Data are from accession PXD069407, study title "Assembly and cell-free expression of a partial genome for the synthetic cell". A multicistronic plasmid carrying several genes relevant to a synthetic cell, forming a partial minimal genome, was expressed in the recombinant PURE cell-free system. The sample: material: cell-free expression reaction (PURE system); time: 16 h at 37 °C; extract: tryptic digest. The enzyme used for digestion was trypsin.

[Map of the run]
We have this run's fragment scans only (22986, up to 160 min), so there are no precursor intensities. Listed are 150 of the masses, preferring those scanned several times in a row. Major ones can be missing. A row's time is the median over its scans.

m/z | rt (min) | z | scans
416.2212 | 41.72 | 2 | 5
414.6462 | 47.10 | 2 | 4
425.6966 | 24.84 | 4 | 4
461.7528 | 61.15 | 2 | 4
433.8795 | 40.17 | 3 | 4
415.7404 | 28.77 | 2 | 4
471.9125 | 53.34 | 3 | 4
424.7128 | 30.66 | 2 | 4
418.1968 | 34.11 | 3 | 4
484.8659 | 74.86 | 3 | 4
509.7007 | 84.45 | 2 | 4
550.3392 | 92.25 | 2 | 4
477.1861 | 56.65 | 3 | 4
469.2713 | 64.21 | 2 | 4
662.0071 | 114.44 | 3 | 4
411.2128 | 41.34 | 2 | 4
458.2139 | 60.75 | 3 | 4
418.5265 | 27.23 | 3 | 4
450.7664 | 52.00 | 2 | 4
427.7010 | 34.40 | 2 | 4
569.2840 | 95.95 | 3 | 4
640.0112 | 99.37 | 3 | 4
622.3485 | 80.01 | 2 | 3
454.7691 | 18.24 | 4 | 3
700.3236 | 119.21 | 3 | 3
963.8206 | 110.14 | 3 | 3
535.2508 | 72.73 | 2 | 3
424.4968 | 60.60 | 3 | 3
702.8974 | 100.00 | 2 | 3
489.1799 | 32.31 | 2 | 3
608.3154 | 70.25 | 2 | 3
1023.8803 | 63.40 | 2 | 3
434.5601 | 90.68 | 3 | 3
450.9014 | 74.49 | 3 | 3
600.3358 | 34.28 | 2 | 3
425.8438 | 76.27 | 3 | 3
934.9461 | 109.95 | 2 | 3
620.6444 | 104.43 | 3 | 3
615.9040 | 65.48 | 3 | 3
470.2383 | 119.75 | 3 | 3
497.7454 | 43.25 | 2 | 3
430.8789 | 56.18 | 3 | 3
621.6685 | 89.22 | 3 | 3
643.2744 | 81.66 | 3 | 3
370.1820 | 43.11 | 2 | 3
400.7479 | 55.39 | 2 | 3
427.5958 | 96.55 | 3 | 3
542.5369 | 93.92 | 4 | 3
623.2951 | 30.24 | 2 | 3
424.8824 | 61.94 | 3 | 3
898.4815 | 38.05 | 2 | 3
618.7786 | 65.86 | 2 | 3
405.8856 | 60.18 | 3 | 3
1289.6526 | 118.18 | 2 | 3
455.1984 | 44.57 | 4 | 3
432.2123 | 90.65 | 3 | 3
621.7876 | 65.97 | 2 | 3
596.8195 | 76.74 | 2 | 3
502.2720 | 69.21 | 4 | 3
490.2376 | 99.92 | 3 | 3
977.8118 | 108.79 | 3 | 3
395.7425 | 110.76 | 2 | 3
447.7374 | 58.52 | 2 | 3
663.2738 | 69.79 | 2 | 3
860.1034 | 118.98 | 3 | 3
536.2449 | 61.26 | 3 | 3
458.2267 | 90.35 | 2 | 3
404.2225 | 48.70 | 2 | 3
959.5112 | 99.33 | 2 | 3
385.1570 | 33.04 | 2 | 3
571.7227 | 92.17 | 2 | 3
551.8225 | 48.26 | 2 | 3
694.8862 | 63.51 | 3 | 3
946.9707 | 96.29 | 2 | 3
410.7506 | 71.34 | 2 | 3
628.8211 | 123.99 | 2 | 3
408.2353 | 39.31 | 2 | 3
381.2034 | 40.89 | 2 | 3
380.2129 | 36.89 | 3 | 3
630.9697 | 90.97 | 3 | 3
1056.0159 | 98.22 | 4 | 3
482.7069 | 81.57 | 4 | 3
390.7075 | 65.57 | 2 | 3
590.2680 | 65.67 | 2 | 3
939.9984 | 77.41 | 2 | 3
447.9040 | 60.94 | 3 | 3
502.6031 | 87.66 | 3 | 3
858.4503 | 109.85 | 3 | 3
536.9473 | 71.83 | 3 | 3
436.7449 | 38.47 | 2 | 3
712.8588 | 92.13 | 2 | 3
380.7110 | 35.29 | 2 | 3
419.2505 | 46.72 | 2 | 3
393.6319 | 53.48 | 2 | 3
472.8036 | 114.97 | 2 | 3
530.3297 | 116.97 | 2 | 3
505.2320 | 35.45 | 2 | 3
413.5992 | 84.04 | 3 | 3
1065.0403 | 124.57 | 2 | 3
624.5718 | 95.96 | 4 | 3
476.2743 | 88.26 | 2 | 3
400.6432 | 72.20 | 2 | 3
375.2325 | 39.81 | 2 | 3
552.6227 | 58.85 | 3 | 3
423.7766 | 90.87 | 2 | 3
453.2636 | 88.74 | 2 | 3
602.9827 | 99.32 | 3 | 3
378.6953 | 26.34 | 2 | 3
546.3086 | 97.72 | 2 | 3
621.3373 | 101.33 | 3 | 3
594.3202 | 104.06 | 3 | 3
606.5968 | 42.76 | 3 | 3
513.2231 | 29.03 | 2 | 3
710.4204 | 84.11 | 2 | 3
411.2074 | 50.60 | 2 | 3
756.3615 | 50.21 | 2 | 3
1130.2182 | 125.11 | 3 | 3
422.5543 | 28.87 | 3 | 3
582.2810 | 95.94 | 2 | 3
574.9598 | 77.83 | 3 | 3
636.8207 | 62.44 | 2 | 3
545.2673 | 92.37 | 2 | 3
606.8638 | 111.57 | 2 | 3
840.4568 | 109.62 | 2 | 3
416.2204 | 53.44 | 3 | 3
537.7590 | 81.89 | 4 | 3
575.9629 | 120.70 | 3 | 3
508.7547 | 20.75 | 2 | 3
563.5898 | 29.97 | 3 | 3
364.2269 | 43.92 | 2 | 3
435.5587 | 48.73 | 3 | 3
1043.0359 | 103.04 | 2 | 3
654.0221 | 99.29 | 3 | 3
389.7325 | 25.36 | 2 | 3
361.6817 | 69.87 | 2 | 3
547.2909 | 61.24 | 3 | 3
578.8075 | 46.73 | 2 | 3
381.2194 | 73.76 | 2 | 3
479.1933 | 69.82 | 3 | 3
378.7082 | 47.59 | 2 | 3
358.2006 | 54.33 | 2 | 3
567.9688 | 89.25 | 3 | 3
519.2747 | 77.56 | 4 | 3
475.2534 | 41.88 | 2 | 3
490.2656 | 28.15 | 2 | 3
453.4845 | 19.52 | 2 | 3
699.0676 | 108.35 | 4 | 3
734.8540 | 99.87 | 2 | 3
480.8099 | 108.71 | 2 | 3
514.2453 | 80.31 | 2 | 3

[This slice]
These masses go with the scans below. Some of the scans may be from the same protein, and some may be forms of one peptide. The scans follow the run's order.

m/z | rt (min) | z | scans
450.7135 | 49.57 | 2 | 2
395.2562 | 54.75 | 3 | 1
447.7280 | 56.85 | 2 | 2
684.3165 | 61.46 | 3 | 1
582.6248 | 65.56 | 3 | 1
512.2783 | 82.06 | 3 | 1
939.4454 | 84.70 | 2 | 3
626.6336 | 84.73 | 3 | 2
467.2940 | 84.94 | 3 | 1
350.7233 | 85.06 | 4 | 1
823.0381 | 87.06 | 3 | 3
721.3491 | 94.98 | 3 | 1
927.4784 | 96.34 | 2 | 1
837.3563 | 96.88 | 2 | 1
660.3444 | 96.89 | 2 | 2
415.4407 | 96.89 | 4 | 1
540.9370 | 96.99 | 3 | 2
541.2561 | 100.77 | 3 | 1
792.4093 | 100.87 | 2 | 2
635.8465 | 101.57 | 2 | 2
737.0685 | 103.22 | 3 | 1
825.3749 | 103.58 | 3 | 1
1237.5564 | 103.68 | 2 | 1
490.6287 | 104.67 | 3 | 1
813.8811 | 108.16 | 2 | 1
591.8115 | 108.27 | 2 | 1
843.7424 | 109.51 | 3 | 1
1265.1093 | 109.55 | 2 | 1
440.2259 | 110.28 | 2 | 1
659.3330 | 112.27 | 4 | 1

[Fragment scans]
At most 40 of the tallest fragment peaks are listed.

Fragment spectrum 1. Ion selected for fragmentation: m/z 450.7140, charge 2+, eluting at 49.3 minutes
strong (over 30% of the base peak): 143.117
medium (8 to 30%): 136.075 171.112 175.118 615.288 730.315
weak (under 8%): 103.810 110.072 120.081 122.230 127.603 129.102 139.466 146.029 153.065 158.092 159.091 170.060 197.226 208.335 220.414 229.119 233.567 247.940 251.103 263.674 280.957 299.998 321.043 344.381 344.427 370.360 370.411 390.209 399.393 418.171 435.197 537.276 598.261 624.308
Peptide call: GLDYYNR
Chance of being right: 90%
Source protein: Histidine--tRNA ligase (hisS, P60908, Escherichia coli)
What each peak is:
- Y immonium, 136.075
- a2, 143.117
- y1-NH3, 158.092
- b2, 171.112
- y1, 175.118
- internal LD, 229.119
- y3-NH3, 435.197
- y4-NH3, 598.261
- y4, 615.288
- y5, 730.315

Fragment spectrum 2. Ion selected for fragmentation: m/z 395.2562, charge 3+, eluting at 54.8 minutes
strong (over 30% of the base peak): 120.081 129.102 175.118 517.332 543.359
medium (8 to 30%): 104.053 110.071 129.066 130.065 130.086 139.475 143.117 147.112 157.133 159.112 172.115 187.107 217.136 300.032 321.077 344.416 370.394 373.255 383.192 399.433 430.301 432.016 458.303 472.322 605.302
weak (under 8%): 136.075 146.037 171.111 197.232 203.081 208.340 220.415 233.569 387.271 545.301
Peptide call: KGDVLKAVVVR
Chance of being right: 90%
Source protein: Large ribosomal subunit protein uL14 (rplN, P0ADY5, Escherichia coli)
What each peak is:
- y1, 175.118
- y3, 373.255
- b4-NH3, 383.192
- y4, 472.322
- y5, 543.359

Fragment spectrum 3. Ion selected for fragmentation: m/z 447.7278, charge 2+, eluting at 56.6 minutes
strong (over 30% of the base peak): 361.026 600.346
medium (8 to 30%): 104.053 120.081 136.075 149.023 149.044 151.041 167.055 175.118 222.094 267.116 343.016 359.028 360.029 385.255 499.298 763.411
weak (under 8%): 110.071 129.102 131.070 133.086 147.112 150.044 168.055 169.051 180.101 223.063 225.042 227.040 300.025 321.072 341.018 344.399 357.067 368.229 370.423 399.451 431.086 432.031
Peptide call: MYTNPLR
Chance of being right: 99%
Source protein: Histidine--tRNA ligase (hisS, P60908, Escherichia coli)
What each peak is:
- M immonium, 104.053
- Y immonium, 136.075
- y1, 175.118
- a2, 267.116
- y3-NH3, 368.229
- y3, 385.255
- y4, 499.298
- y5, 600.346
- y6, 763.411

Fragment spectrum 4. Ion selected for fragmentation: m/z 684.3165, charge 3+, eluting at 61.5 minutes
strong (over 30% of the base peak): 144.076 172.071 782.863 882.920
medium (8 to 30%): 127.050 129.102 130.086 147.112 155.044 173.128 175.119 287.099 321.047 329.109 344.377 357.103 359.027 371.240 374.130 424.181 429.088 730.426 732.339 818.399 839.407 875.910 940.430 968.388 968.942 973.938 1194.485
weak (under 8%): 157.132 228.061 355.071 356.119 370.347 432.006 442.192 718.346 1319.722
Peptide call: NGDSLTLRPEGTAGC(+305.07)VR
Chance of being right: 80%
Competing matches: something unlisted - 20%
Source protein: Histidine--tRNA ligase (hisS, P60908, Escherichia coli), if the peptide is right
What each peak is:
- a2, 144.076
- b2-NH3, 155.044
- b2, 172.071
- y1, 175.119
- b3, 287.099
- b4-H2O, 356.119
- b4-NH3, 357.103
- internal TLR, 371.240
- b4, 374.130
- y11²⁺, 732.339
- y12²⁺, 782.863
- y13²⁺, 839.407
- y14²⁺, 882.920
- y15²⁺, 940.430
- y7, 968.388
- y16²⁺, 968.942
- y9, 1194.485

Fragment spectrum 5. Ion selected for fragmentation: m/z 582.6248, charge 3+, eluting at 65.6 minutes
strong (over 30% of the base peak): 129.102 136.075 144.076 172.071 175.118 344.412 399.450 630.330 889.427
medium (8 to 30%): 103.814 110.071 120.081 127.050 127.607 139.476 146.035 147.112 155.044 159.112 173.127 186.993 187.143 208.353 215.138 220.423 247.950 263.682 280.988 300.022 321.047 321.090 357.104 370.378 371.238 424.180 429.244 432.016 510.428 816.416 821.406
Peptide call: NGDSLTLRPEGTAGCVR
Chance of being right: 90%
Source protein: Histidine--tRNA ligase (hisS, P60908, Escherichia coli)
What each peak is:
- a2, 144.076
- b2-NH3, 155.044
- b2, 172.071
- y1, 175.118
- b4-NH3, 357.104
- internal TLR, 371.238
- y12²⁺, 630.330
- y16²⁺, 816.416
- y9, 889.427

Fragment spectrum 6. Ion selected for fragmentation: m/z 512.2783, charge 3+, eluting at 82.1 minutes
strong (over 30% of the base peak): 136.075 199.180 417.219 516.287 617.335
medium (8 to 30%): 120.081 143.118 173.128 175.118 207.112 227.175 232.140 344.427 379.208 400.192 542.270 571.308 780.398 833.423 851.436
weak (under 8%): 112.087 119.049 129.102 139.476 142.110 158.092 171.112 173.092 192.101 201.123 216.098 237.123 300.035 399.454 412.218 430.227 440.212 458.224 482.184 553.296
Peptide call: LLESAGIAYTVNQR
Chance of being right: 99%
Source protein: Histidine--tRNA ligase (hisS, P60908, Escherichia coli)
What each peak is:
- R-NH3 immonium, 112.087
- Y immonium, 136.075
- internal GI-CO, 143.118
- y1-NH3, 158.092
- internal GI, 171.112
- internal TV-CO, 173.128
- y1, 175.118
- a2, 199.180
- internal TV, 201.123
- internal SAG, 216.098
- b2, 227.175
- y3-NH3, 400.192
- y3, 417.219
- y4, 516.287
- b6-H2O, 553.296
- b6, 571.308
- y5, 617.335
- y6, 780.398
- y7-H2O, 833.423
- y7, 851.436

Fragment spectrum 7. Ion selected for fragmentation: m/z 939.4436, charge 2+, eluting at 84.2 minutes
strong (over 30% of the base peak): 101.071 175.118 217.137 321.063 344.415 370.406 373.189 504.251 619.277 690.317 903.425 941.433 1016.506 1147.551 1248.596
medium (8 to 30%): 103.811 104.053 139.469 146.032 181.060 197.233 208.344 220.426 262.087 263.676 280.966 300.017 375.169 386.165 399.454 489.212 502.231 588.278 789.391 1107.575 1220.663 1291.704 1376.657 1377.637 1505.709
Peptide call: MIQEQTMLNVADNSGAR
Chance of being right: 99%
Source protein: Large ribosomal subunit protein uL14 (rplN, P0ADY5, Escherichia coli)
What each peak is:
- Q immonium, 101.071
- M immonium, 104.053
- y1, 175.118
- a2, 217.137
- b3, 373.189
- internal QEQ, 386.165
- b4, 502.231
- y5, 504.251
- y6, 619.277
- y7, 690.317
- y8, 789.391
- y9, 903.425
- y10, 1016.506
- y11, 1147.551
- y12, 1248.596
- y13, 1376.657
- y14, 1505.709

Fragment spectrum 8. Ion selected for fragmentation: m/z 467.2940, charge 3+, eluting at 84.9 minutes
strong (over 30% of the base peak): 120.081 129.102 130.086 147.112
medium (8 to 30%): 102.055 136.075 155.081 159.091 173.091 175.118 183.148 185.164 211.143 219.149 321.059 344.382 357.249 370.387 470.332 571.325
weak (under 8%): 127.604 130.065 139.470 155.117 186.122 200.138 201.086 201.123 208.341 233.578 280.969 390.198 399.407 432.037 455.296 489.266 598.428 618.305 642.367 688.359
Peptide call: EAFKLAAAKLPIK
Chance of being right: 90%
Source protein: Large ribosomal subunit protein uL16 (rplP, P0ADY9, Escherichia coli)
What each peak is:
- a1, 102.055
- F immonium, 120.081
- y1-H2O, 129.102
- y1-NH3, 130.086
- y1, 147.112
- a2, 173.091
- b2, 201.086
- y3, 357.249
- y4, 470.332
- b5-H2O, 571.325
- y5, 598.428
- b6-H2O, 642.367

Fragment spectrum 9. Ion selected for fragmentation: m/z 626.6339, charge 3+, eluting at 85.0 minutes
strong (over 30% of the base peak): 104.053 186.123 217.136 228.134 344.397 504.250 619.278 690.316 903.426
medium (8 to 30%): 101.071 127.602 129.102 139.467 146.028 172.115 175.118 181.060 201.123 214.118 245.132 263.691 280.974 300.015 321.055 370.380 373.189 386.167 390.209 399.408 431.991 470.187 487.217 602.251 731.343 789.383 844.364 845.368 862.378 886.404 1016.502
The same neutral mass as scan 7, at another charge. The peaks in common include scan 7's b3, y1, y5, y6, y7, y8, y9 and y10.
Peptide call: MIQEQTMLNVADNSGAR
Chance of being right: 99%
Source protein: Large ribosomal subunit protein uL14 (rplN, P0ADY5, Escherichia coli)
What each peak is:
- Q immonium, 101.071
- M immonium, 104.053
- y1, 175.118
- internal NV-CO, 186.123
- internal NV, 214.118
- a2, 217.136
- internal LN, 228.134
- b2, 245.132
- b3, 373.189
- internal QEQ, 386.167
- y4, 390.209
- internal QEQT, 487.217
- y5, 504.250
- y6-NH3, 602.251
- y6, 619.278
- y7, 690.316
- b6, 731.343
- y8, 789.383
- b7-H2O, 844.364
- b7-H2O 13C, 845.368
- b7, 862.378
- y9-NH3, 886.404
- y9, 903.426
- y10, 1016.502

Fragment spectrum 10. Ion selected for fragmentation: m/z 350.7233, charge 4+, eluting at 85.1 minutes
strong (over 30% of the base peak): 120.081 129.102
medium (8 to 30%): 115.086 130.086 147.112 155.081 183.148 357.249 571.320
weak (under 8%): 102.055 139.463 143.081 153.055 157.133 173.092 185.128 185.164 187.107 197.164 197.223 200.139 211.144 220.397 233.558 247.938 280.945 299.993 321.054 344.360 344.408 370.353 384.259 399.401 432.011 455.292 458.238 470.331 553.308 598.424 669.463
Same neutral mass as scan 8, in a different charge state and at about the same time. Recurring here: scan 8's y1, y3, y4 and y5.
Peptide call: EAFKLAAAKLPIK
Chance of being right: 90%
Source protein: Large ribosomal subunit protein uL16 (rplP, P0ADY9, Escherichia coli)
What each peak is:
- a1, 102.055
- F immonium, 120.081
- y1-H2O, 129.102
- y1-NH3, 130.086
- y1, 147.112
- a2, 173.092
- y3, 357.249
- internal KLAA, 384.259
- b4-H2O, 458.238
- y4, 470.331
- b5-H2O, 571.320
- y5, 598.424
- y6, 669.463

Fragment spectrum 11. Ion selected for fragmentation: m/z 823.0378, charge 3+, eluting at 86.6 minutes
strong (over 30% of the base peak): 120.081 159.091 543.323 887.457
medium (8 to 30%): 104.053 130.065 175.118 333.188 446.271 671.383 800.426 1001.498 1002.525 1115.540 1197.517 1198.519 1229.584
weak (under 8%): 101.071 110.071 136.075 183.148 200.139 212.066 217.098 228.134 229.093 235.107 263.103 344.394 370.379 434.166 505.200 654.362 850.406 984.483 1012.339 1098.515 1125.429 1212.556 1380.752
Peptide call: FDGNAC(+305.07)VLLNNNSEQPIGTR
Chance of being right: 85%
Competing matches: something unlisted - 15%
Source protein: Large ribosomal subunit protein uL14 (rplN, P0ADY5, Escherichia coli)
What each peak is:
- Q immonium, 101.071
- F immonium, 120.081
- y1, 175.118
- internal LN-CO, 200.139
- internal LN, 228.134
- internal NN, 229.093
- a2, 235.107
- b2, 263.103
- y3, 333.188
- b4, 434.166
- y4, 446.271
- b5, 505.200
- y5, 543.323
- y6-NH3, 654.362
- y6, 671.383
- y7, 800.426
- y8, 887.457
- y9-NH3, 984.483
- y9, 1001.498
- b7, 1012.339
- y10-NH3, 1098.515
- y10, 1115.540
- b8, 1125.429
- y11-NH3, 1212.556
- y11, 1229.584

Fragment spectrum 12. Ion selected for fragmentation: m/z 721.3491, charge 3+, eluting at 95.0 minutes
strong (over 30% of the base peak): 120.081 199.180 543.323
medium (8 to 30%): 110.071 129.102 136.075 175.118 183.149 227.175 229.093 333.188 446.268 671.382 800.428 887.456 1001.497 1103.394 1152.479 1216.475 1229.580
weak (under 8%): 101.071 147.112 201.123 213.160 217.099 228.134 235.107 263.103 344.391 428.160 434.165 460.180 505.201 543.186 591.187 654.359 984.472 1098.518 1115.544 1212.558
Relative to scan 11, this peptide measures about 305.07 Da lighter. Shared peaks include that scan's y4, y5, y6, y7, y8, y9, y10 and y11.
Peptide call: FDGNACVLLNNNSEQPIGTR
Chance of being right: 99%
Source protein: Large ribosomal subunit protein uL14 (rplN, P0ADY5, Escherichia coli)
What each peak is:
- Q immonium, 101.071
- F immonium, 120.081
- y1, 175.118
- internal LL-CO, 199.180
- internal VL, 213.160
- internal LL, 227.175
- internal LN, 228.134
- internal NN, 229.093
- a2, 235.107
- b2, 263.103
- y3, 333.188
- b4, 434.165
- y4, 446.268
- b5, 505.201
- y5, 543.323
- b6-NH3, 591.187
- y6-NH3, 654.359
- y6, 671.382
- y7, 800.428
- y8, 887.456
- y9-NH3, 984.472
- y9, 1001.497
- y10-NH3, 1098.518
- y10, 1115.544
- y11-NH3, 1212.558
- y11, 1229.580

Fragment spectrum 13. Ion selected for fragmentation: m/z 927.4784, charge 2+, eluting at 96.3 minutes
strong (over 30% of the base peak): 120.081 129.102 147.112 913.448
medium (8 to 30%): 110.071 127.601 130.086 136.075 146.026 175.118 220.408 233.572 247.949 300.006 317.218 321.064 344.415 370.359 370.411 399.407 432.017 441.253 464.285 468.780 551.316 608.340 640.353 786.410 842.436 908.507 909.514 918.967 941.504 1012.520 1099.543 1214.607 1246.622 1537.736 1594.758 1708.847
Peptide call: NRGLAQGTDVSFGSFGLK
Chance of being right: 99%
Source protein: Large ribosomal subunit protein uL16 (rplP, P0ADY9, Escherichia coli)
What each peak is:
- F immonium, 120.081
- y1-H2O, 129.102
- y1-NH3, 130.086
- y1, 147.112
- y3, 317.218
- b4, 441.253
- y4, 464.285
- y5, 551.316
- y6, 608.340
- b6, 640.353
- y8, 842.436
- b9, 913.448
- p-NH3²⁺, 918.967
- y9, 941.504
- b10, 1012.520
- b11, 1099.543
- y12, 1214.607
- b12, 1246.622
- b15, 1537.736
- b16, 1594.758

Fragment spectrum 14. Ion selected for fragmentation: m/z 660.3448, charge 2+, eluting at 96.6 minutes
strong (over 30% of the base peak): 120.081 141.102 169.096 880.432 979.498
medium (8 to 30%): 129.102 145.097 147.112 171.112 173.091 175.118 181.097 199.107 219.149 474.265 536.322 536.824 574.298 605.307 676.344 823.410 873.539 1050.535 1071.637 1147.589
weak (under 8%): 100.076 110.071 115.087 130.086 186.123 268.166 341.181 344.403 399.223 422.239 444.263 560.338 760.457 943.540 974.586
Peptide call: ATPAVGFAMGLER
Chance of being right: 99%
Source protein: Histidine--tRNA ligase (hisS, P60908, Escherichia coli)
What each peak is:
- F immonium, 120.081
- internal PA-CO, 141.102
- a2, 145.097
- internal PA, 169.096
- internal AV, 171.112
- b2, 173.091
- y1, 175.118
- internal TP-H2O, 181.097
- internal TP, 199.107
- internal PAV, 268.166
- b4, 341.181
- b5-H2O, 422.239
- y4, 474.265
- y11²⁺, 574.298
- y5, 605.307
- y6, 676.344
- y7, 823.410
- y8, 880.432
- y9, 979.498
- y10, 1050.535
- y11, 1147.589

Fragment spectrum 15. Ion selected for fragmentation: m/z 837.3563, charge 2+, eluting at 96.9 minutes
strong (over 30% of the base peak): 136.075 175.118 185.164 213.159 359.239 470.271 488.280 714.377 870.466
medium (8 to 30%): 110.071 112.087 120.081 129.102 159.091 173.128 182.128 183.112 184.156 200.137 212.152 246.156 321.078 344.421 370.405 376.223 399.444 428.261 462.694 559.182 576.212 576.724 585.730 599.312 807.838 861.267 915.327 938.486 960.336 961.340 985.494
Peptide call: VLYEMDGVPEELAR and an iron(III) ion in place of three protons (+52.911 Da), position not fixed by the fragments
Chance of being right: 90%
Source protein: Large ribosomal subunit protein uL16 (rplP, P0ADY9, Escherichia coli)
What each peak is:
- R-NH3 immonium, 112.087
- Y immonium, 136.075
- y1, 175.118
- a2, 185.164
- b2, 213.159
- y2, 246.156
- y3, 359.239
- b3, 376.223
- y4-H2O, 470.271
- y4, 488.280
- y5-H2O, 599.312
- y6, 714.377
- b7, 861.267
- y8, 870.466
- b8, 960.336
- y9, 985.494

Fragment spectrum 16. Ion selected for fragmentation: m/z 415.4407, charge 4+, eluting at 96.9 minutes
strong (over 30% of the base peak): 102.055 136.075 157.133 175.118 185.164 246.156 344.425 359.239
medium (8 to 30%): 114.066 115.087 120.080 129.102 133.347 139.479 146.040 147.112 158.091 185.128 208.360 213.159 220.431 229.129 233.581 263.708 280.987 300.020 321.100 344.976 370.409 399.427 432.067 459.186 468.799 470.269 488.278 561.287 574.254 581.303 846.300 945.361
Against scan 15, this peptide measures about 14.96 Da lighter. The peaks in common include that scan's b2, y1, y2, y3 and y4. Moved by the same mass: scan 15's b7 to 846.300, b8 to 945.361.
Peptide call: VLYEMDGVPEELAR with a calcium ion in place of two protons (+37.947 Da); the site is not settled
Chance of being right: 90%
Source protein: Large ribosomal subunit protein uL16 (rplP, P0ADY9, Escherichia coli)
What each peak is:
- E immonium, 102.055
- Y immonium, 136.075
- internal LA-CO, 157.133
- y1-NH3, 158.091
- y1, 175.118
- internal LA, 185.128
- a2, 185.164
- b2, 213.159
- y2-NH3, 229.129
- y2, 246.156
- y3, 359.239
- y4-H2O, 470.269
- y4, 488.278
- b7, 846.300
- b8, 945.361

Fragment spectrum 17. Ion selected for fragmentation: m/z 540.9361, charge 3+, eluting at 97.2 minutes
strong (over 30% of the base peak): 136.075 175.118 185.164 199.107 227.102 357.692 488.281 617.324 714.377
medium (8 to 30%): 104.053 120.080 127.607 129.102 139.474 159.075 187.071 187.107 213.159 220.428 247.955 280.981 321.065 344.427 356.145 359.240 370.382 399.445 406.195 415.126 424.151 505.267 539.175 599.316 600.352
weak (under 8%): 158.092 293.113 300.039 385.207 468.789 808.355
Relative to scan 16, this peptide measures about 37.95 Da lighter. Recurring here: that scan's b2, y1, y3 and y4. Shifted by that mass: scan 16's b7 to 808.355.
Peptide call: VLYEMDGVPEELAR
Chance of being right: 99%
Source protein: Large ribosomal subunit protein uL16 (rplP, P0ADY9, Escherichia coli)
What each peak is:
- M immonium, 104.053
- Y immonium, 136.075
- y1-NH3, 158.092
- y1, 175.118
- a2, 185.164
- internal PE-CO, 199.107
- b2, 213.159
- internal PE, 227.102
- internal YE, 293.113
- internal PEE, 356.145
- y6²⁺, 357.692
- y3, 359.240
- internal LYE, 406.195
- internal YEM, 424.151
- y4, 488.281
- b4, 505.267
- y5-H2O, 599.316
- y5, 617.324
- y6, 714.377
- b7, 808.355

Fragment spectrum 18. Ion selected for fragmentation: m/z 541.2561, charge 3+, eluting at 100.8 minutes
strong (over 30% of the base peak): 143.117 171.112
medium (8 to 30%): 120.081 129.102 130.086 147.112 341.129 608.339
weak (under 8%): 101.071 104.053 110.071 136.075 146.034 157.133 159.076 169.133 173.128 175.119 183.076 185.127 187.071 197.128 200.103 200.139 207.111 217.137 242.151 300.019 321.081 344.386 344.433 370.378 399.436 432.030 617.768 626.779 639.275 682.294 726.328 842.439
Peptide call: GLAQGTDVSFGSFGLK + a calcium ion in place of two protons (+37.947 Da) (site open)
Chance of being right: 40%
Competing matches: something unlisted - 60%
Source protein: Large ribosomal subunit protein uL16 (rplP, P0ADY9, Escherichia coli), if the peptide is right
What each peak is:
- Q immonium, 101.071
- F immonium, 120.081
- y1-H2O, 129.102
- y1-NH3, 130.086
- a2, 143.117
- y1, 147.112
- internal LA-CO, 157.133
- internal GT, 159.076
- b2, 171.112
- internal LA, 185.127
- internal AQ, 200.103
- b3, 242.151
- y6, 608.339
- y12-H2O²⁺, 617.768
- y12²⁺, 626.779
- y13-NH3²⁺, 682.294
- y14²⁺, 726.328
- y8, 842.439

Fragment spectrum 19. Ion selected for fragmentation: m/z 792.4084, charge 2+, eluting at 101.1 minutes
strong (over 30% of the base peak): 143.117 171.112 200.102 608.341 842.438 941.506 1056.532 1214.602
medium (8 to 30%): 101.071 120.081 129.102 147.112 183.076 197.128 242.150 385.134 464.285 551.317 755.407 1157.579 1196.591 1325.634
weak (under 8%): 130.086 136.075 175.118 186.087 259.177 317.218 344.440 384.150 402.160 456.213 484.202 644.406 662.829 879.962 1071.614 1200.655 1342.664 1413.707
Against scan 13, the neutral mass is about 270.14 Da lighter. Shared peaks include that scan's y1, y3, y4, y5, y6, y8, y9 and y12. Shifted by that mass: scan 13's b4 to 171.112 (b2 here).
Peptide call: GLAQGTDVSFGSFGLK
Chance of being right: 99%
Source protein: Large ribosomal subunit protein uL16 (rplP, P0ADY9, Escherichia coli)
What each peak is:
- Q immonium, 101.071
- F immonium, 120.081
- y1-H2O, 129.102
- y1-NH3, 130.086
- a2, 143.117
- y1, 147.112
- b2, 171.112
- internal QG, 186.087
- internal AQ, 200.102
- b3, 242.150
- y3, 317.218
- internal QGTD, 402.160
- y4, 464.285
- y5, 551.317
- y6, 608.341
- y13-H2O²⁺, 662.829
- y7, 755.407
- y8, 842.438
- y9, 941.506
- y10, 1056.532
- y11, 1157.579
- y12-H2O, 1196.591
- y12, 1214.602
- y13-NH3, 1325.634
- y13, 1342.664
- y14, 1413.707

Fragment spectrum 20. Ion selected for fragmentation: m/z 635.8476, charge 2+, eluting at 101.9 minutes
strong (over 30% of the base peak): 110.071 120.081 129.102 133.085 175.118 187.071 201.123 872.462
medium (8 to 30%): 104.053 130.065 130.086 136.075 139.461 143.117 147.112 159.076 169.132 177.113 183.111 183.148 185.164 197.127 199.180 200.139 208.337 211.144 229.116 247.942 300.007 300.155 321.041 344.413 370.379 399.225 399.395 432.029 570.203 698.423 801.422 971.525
Peptide call: DALVAFLEQHK
Chance of being right: 90%
Source protein: Histidine--tRNA ligase (hisS, P60908, Escherichia coli)
What each peak is:
- H immonium, 110.071
- F immonium, 120.081
- y1-H2O, 129.102
- y1-NH3, 130.086
- y1, 147.112
- a2, 159.076
- b2, 187.071
- b3, 300.155
- b4, 399.225
- y6, 801.422
- y7, 872.462
- y8, 971.525

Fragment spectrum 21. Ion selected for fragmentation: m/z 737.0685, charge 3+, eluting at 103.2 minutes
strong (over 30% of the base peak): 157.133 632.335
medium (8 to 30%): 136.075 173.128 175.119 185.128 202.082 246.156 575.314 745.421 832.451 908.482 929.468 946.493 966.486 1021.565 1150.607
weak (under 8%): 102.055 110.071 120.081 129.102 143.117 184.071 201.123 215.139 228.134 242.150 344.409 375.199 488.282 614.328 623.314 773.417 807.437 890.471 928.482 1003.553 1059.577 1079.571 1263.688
Peptide call: ALGISEHVTLELNSIGSLEAR
Chance of being right: 99%
Source protein: Histidine--tRNA ligase (hisS, P60908, Escherichia coli)
What each peak is:
- E immonium, 102.055
- H immonium, 110.071
- a2, 157.133
- internal IS-CO, 173.128
- y1, 175.119
- internal NS-H2O, 184.071
- b2, 185.128
- internal IS, 201.123
- internal NS, 202.082
- internal TL, 215.139
- internal LN, 228.134
- b3, 242.150
- y2, 246.156
- y3, 375.199
- y4, 488.282
- y5, 575.314
- y6-H2O, 614.328
- y6, 632.335
- y7, 745.421
- b8, 807.437
- y8, 832.451
- b9-H2O, 890.471
- b9, 908.482
- y9-H2O, 928.482
- y9-NH3, 929.468
- y9, 946.493
- b10-H2O, 1003.553
- b10, 1021.565
- y10, 1059.577
- b11, 1150.607
- b12, 1263.688

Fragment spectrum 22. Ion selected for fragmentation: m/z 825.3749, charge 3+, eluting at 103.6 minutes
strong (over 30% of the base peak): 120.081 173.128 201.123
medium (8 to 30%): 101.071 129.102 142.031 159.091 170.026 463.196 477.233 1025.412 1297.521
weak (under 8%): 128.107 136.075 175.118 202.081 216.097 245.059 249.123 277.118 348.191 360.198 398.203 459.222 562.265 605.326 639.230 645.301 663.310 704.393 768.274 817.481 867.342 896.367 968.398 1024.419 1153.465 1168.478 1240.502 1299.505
Peptide call: TVFEWVTNSLGSQGTVC(+305.07)AGGR
Chance of being right: 90%
Source protein: Histidine--tRNA ligase (hisS, P60908, Escherichia coli)
What each peak is:
- Q immonium, 101.071
- F immonium, 120.081
- W immonium, 159.091
- a2, 173.128
- y1, 175.118
- b2, 201.123
- internal NS, 202.081
- internal TN, 216.097
- internal FE-CO, 249.123
- internal FE, 277.118
- b3, 348.191
- y4, 360.198
- b4-H2O, 459.222
- internal FEW, 463.196
- b4, 477.233
- internal VFEW, 562.265
- b5-H2O, 645.301
- b5, 663.310
- y5, 768.274
- y6, 867.342
- y7, 968.398
- y8, 1025.412
- y9, 1153.465
- y10, 1240.502
- y11, 1297.521

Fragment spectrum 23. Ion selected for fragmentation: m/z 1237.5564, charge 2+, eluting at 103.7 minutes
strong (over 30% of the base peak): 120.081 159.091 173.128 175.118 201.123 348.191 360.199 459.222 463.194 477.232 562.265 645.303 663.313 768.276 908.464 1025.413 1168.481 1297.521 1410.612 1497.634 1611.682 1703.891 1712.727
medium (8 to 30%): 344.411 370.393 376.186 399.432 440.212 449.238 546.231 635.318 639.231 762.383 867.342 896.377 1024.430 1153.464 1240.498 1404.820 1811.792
Same neutral mass as scan 22, at another charge and at about the same time. Shared peaks include scan 22's y1, y4, y5, y6, y8, y9, y10 and y11.
Peptide call: TVFEWVTNSLGSQGTVC(+305.07)AGGR
Chance of being right: 90%
Source protein: Histidine--tRNA ligase (hisS, P60908, Escherichia coli)
What each peak is:
- F immonium, 120.081
- W immonium, 159.091
- a2, 173.128
- y1, 175.118
- b2, 201.123
- b3, 348.191
- y4, 360.199
- internal VFE, 376.186
- a4, 449.238
- b4-H2O, 459.222
- internal FEW, 463.194
- b4, 477.232
- internal VFEW, 562.265
- a5, 635.318
- b5-H2O, 645.303
- b5, 663.313
- b6, 762.383
- y5, 768.276
- y6, 867.342
- y8, 1025.413
- y9, 1153.464
- y10, 1240.498
- y11, 1297.521
- y12, 1410.612
- y13, 1497.634
- y14, 1611.682
- y15, 1712.727
- y16, 1811.792

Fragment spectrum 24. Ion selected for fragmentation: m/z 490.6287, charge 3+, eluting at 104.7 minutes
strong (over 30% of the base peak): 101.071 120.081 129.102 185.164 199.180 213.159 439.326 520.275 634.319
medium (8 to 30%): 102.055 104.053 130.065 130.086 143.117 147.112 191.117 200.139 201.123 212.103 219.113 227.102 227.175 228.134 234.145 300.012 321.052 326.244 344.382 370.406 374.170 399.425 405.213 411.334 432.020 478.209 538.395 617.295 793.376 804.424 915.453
Peptide call: LVLLVQAVNPEFK
Chance of being right: 99%
Source protein: Histidine--tRNA ligase (hisS, P60908, Escherichia coli)
What each peak is:
- Q immonium, 101.071
- E immonium, 102.055
- F immonium, 120.081
- y1-H2O, 129.102
- y1-NH3, 130.086
- y1, 147.112
- a2, 185.164
- internal LL-CO, 199.180
- internal VQ-CO, 200.139
- internal NP, 212.103
- b2, 213.159
- internal PE, 227.102
- internal LL, 227.175
- internal VQ, 228.134
- b3, 326.244
- internal PEF, 374.170
- y3-H2O, 405.213
- a4, 411.334
- b4, 439.326
- y4, 520.275
- b5, 538.395
- y5-NH3, 617.295
- y5, 634.319
- y7, 804.424
- y8-NH3, 915.453

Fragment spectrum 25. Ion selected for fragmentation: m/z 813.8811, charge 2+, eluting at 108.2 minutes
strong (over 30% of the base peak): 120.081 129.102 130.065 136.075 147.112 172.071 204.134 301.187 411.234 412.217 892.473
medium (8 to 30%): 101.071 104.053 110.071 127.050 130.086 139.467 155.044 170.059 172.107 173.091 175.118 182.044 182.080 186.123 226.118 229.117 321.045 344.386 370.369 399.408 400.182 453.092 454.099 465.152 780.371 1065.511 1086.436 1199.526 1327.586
Peptide call: GNVEYWVALIQPGK and an iron(III) ion in place of three protons (+52.911 Da), position not fixed by the fragments
Chance of being right: 40%
Competing matches: something unlisted - 60%
Source protein: Large ribosomal subunit protein uL16 (rplP, P0ADY9, Escherichia coli), if the peptide is right
What each peak is:
- Q immonium, 101.071
- y1-H2O, 129.102
- y1-NH3, 130.086
- Y immonium, 136.075
- y1, 147.112
- b2-NH3, 155.044
- b2, 172.071
- y2-H2O, 186.123
- y2, 204.134
- y3, 301.187
- y4-H2O, 411.234
- y4-NH3, 412.217
- b4, 453.092

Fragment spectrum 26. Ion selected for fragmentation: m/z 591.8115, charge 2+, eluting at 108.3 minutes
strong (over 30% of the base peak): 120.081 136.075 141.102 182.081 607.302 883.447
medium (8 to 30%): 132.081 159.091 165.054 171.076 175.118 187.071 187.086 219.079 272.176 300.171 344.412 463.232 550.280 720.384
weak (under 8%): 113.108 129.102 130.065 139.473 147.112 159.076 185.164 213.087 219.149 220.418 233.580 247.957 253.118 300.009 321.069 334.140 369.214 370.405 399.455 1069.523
Peptide call: LWYIGPMFR
Chance of being right: 99%
Source protein: Histidine--tRNA ligase (hisS, P60908, Escherichia coli)
What each peak is:
- F immonium, 120.081
- Y immonium, 136.075
- W immonium, 159.091
- y1, 175.118
- a2, 272.176
- b2, 300.171
- b3, 463.232
- y4, 550.280
- y5, 607.302
- y6, 720.384
- y7, 883.447
- y8, 1069.523

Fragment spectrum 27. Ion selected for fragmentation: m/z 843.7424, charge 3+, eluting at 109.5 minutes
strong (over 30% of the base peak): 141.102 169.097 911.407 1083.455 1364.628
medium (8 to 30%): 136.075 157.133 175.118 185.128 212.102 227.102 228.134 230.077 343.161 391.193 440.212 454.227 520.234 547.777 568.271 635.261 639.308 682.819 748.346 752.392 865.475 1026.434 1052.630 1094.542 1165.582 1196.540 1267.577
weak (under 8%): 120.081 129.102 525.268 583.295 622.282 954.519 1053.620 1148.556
Peptide call: NPEVQALLNDAPALGDYLDEESR
Chance of being right: 99%
Source protein: Histidine--tRNA ligase (hisS, P60908, Escherichia coli)
What each peak is:
- Y immonium, 136.075
- internal AP-CO, 141.102
- internal AL-CO, 157.133
- internal AP, 169.097
- y1, 175.118
- internal AL, 185.128
- b2, 212.102
- internal PE, 227.102
- internal VQ, 228.134
- internal ND, 230.077
- internal LND, 343.161
- y3, 391.193
- b4, 440.212
- internal PEVQ, 454.227
- y4, 520.234
- internal PEVQA, 525.268
- b5, 568.271
- b6-NH3, 622.282
- y5, 635.261
- b6, 639.308
- y12²⁺, 682.819
- y6, 748.346
- b7, 752.392
- b8, 865.475
- y7, 911.407
- y8, 1026.434
- y9, 1083.455
- b10, 1094.542
- b11-NH3, 1148.556
- b11, 1165.582
- y10, 1196.540
- y11, 1267.577
- y12, 1364.628

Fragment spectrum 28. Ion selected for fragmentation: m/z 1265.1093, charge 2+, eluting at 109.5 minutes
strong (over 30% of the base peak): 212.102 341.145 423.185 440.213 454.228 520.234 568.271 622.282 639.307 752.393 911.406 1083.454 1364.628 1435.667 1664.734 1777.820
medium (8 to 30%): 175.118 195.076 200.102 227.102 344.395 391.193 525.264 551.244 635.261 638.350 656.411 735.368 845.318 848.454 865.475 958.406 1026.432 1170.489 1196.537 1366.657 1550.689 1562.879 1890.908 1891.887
The same neutral mass as scan 27, at another charge and at about the same time. Recurring here: that scan's y3, y4, y5, y7, y8, y9, y10 and y12.
Peptide call: NPEVQALLNDAPALGDYLDEESR
Chance of being right: 99%
Source protein: Histidine--tRNA ligase (hisS, P60908, Escherichia coli)
What each peak is:
- y1, 175.118
- b2-NH3, 195.076
- internal QA, 200.102
- b2, 212.102
- internal PE, 227.102
- b3, 341.145
- y3, 391.193
- b4-NH3, 423.185
- b4, 440.213
- internal PEVQ, 454.228
- y4, 520.234
- internal PEVQA, 525.264
- b5-NH3, 551.244
- b5, 568.271
- b6-NH3, 622.282
- y5, 635.261
- internal PEVQAL, 638.350
- b6, 639.307
- b7-NH3, 735.368
- b7, 752.393
- b8-NH3, 848.454
- b8, 865.475
- y7, 911.406
- y8, 1026.432
- y9, 1083.454
- y10, 1196.537
- y12, 1364.628
- y13, 1435.667
- y14, 1550.689
- y15, 1664.734
- y16, 1777.820
- y17, 1890.908

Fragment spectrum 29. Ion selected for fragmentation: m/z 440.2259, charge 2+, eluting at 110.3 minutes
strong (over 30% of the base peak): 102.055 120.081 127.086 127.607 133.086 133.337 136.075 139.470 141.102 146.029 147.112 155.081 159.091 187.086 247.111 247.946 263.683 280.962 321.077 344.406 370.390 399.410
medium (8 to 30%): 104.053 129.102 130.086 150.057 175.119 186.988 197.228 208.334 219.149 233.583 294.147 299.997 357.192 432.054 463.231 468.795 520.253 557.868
Peptide call: unidentified

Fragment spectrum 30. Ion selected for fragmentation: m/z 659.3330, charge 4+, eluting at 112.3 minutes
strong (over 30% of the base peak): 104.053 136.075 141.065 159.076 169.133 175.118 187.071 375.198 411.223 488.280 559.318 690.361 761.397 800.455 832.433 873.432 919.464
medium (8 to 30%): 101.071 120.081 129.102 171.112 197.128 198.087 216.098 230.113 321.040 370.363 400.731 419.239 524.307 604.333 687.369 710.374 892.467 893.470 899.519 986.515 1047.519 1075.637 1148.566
Peptide call: ADPVVDIYLVASGADTQSAAMALAER
Chance of being right: 99%
Source protein: Histidine--tRNA ligase (hisS, P60908, Escherichia coli)
What each peak is:
- Q immonium, 101.071
- M immonium, 104.053
- Y immonium, 136.075
- a2, 159.076
- internal PV-CO, 169.133
- internal VA, 171.112
- y1, 175.118
- b2, 187.071
- internal PV, 197.128
- internal QS-H2O, 198.087
- internal QS, 216.098
- internal TQ, 230.113
- y3, 375.198
- internal DPVV, 411.223
- y4, 488.280
- internal PVVDI, 524.307
- y5, 559.318
- internal PVVDIY, 687.369
- y6, 690.361
- b7, 710.374
- y7, 761.397
- y8, 832.433
- b8, 873.432
- y9, 919.464
- b9, 986.515
- y10, 1047.519
- y11, 1148.566

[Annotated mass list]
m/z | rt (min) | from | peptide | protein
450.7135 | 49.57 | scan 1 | GLDYYNR | hisS
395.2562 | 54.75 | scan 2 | KGDVLKAVVVR | rplN
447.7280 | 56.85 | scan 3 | MYTNPLR | hisS
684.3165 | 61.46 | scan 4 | NGDSLTLRPEGTAGC(+305.07)VR (uncertain) | hisS, if the peptide is right
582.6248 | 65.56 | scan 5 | NGDSLTLRPEGTAGCVR | hisS
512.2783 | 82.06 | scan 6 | LLESAGIAYTVNQR | hisS
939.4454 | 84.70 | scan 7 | MIQEQTMLNVADNSGAR | rplN
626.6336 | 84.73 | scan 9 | MIQEQTMLNVADNSGAR | rplN
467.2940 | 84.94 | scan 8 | EAFKLAAAKLPIK | rplP
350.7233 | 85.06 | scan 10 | EAFKLAAAKLPIK | rplP
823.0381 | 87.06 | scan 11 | FDGNAC(+305.07)VLLNNNSEQPIGTR | rplN
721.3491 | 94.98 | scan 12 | FDGNACVLLNNNSEQPIGTR | rplN
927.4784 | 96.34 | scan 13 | NRGLAQGTDVSFGSFGLK | rplP
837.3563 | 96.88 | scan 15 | VLYEMDGVPEELAR and an iron(III) ion in place of three protons (+52.911 Da), position not fixed by the fragments | rplP
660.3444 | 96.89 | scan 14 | ATPAVGFAMGLER | hisS
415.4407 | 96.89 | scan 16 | VLYEMDGVPEELAR + a calcium ion in place of two protons (+37.947 Da) (site open) | rplP
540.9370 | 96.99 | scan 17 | VLYEMDGVPEELAR | rplP
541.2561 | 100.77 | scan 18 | GLAQGTDVSFGSFGLK with a calcium ion in place of two protons (+37.947 Da) (unlocalised) (only a guess) | rplP, if the peptide is right
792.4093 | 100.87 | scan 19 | GLAQGTDVSFGSFGLK | rplP
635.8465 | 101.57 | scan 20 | DALVAFLEQHK | hisS
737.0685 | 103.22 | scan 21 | ALGISEHVTLELNSIGSLEAR | hisS
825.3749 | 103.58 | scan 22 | TVFEWVTNSLGSQGTVC(+305.07)AGGR | hisS
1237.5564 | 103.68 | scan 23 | TVFEWVTNSLGSQGTVC(+305.07)AGGR | hisS
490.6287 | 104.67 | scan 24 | LVLLVQAVNPEFK | hisS
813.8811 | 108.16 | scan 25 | GNVEYWVALIQPGK with an iron(III) ion in place of three protons (+52.911 Da); the site is not settled (only a guess) | rplP, if the peptide is right
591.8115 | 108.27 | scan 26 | LWYIGPMFR | hisS
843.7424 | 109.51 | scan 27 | NPEVQALLNDAPALGDYLDEESR | hisS
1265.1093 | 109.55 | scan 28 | NPEVQALLNDAPALGDYLDEESR | hisS
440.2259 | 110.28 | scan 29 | unlabelled | -
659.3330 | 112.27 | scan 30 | ADPVVDIYLVASGADTQSAAMALAER | hisS

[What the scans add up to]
- Scans 1, 3, 5, 6, 14, 20, 21, 22, 23, 24, 26, 27, 28 and 30: 12 peptides of Histidine--tRNA ligase (hisS, P60908, Escherichia coli). These scans cover residues 74-90, 105-113, 154-174, 179-189, 200-206, 212-234, 243-256, 260-287 and 299-350 of its 424 residues. Scan 4 may belong here too.
- Scans 2, 7, 9, 11 and 12: 3 peptides of Large ribosomal subunit protein uL14 (rplN, P0ADY5, Escherichia coli). These scans cover residues 1-17, 54-64 and 79-98 of its 123 residues.
- Scans 8, 10, 13, 15, 16, 17 and 19: 4 peptides of Large ribosomal subunit protein uL16 (rplP, P0ADY9, Escherichia coli). These scans cover residues 17-34 and 101-127 of its 136 residues. Scans 18 and 25 may belong here too.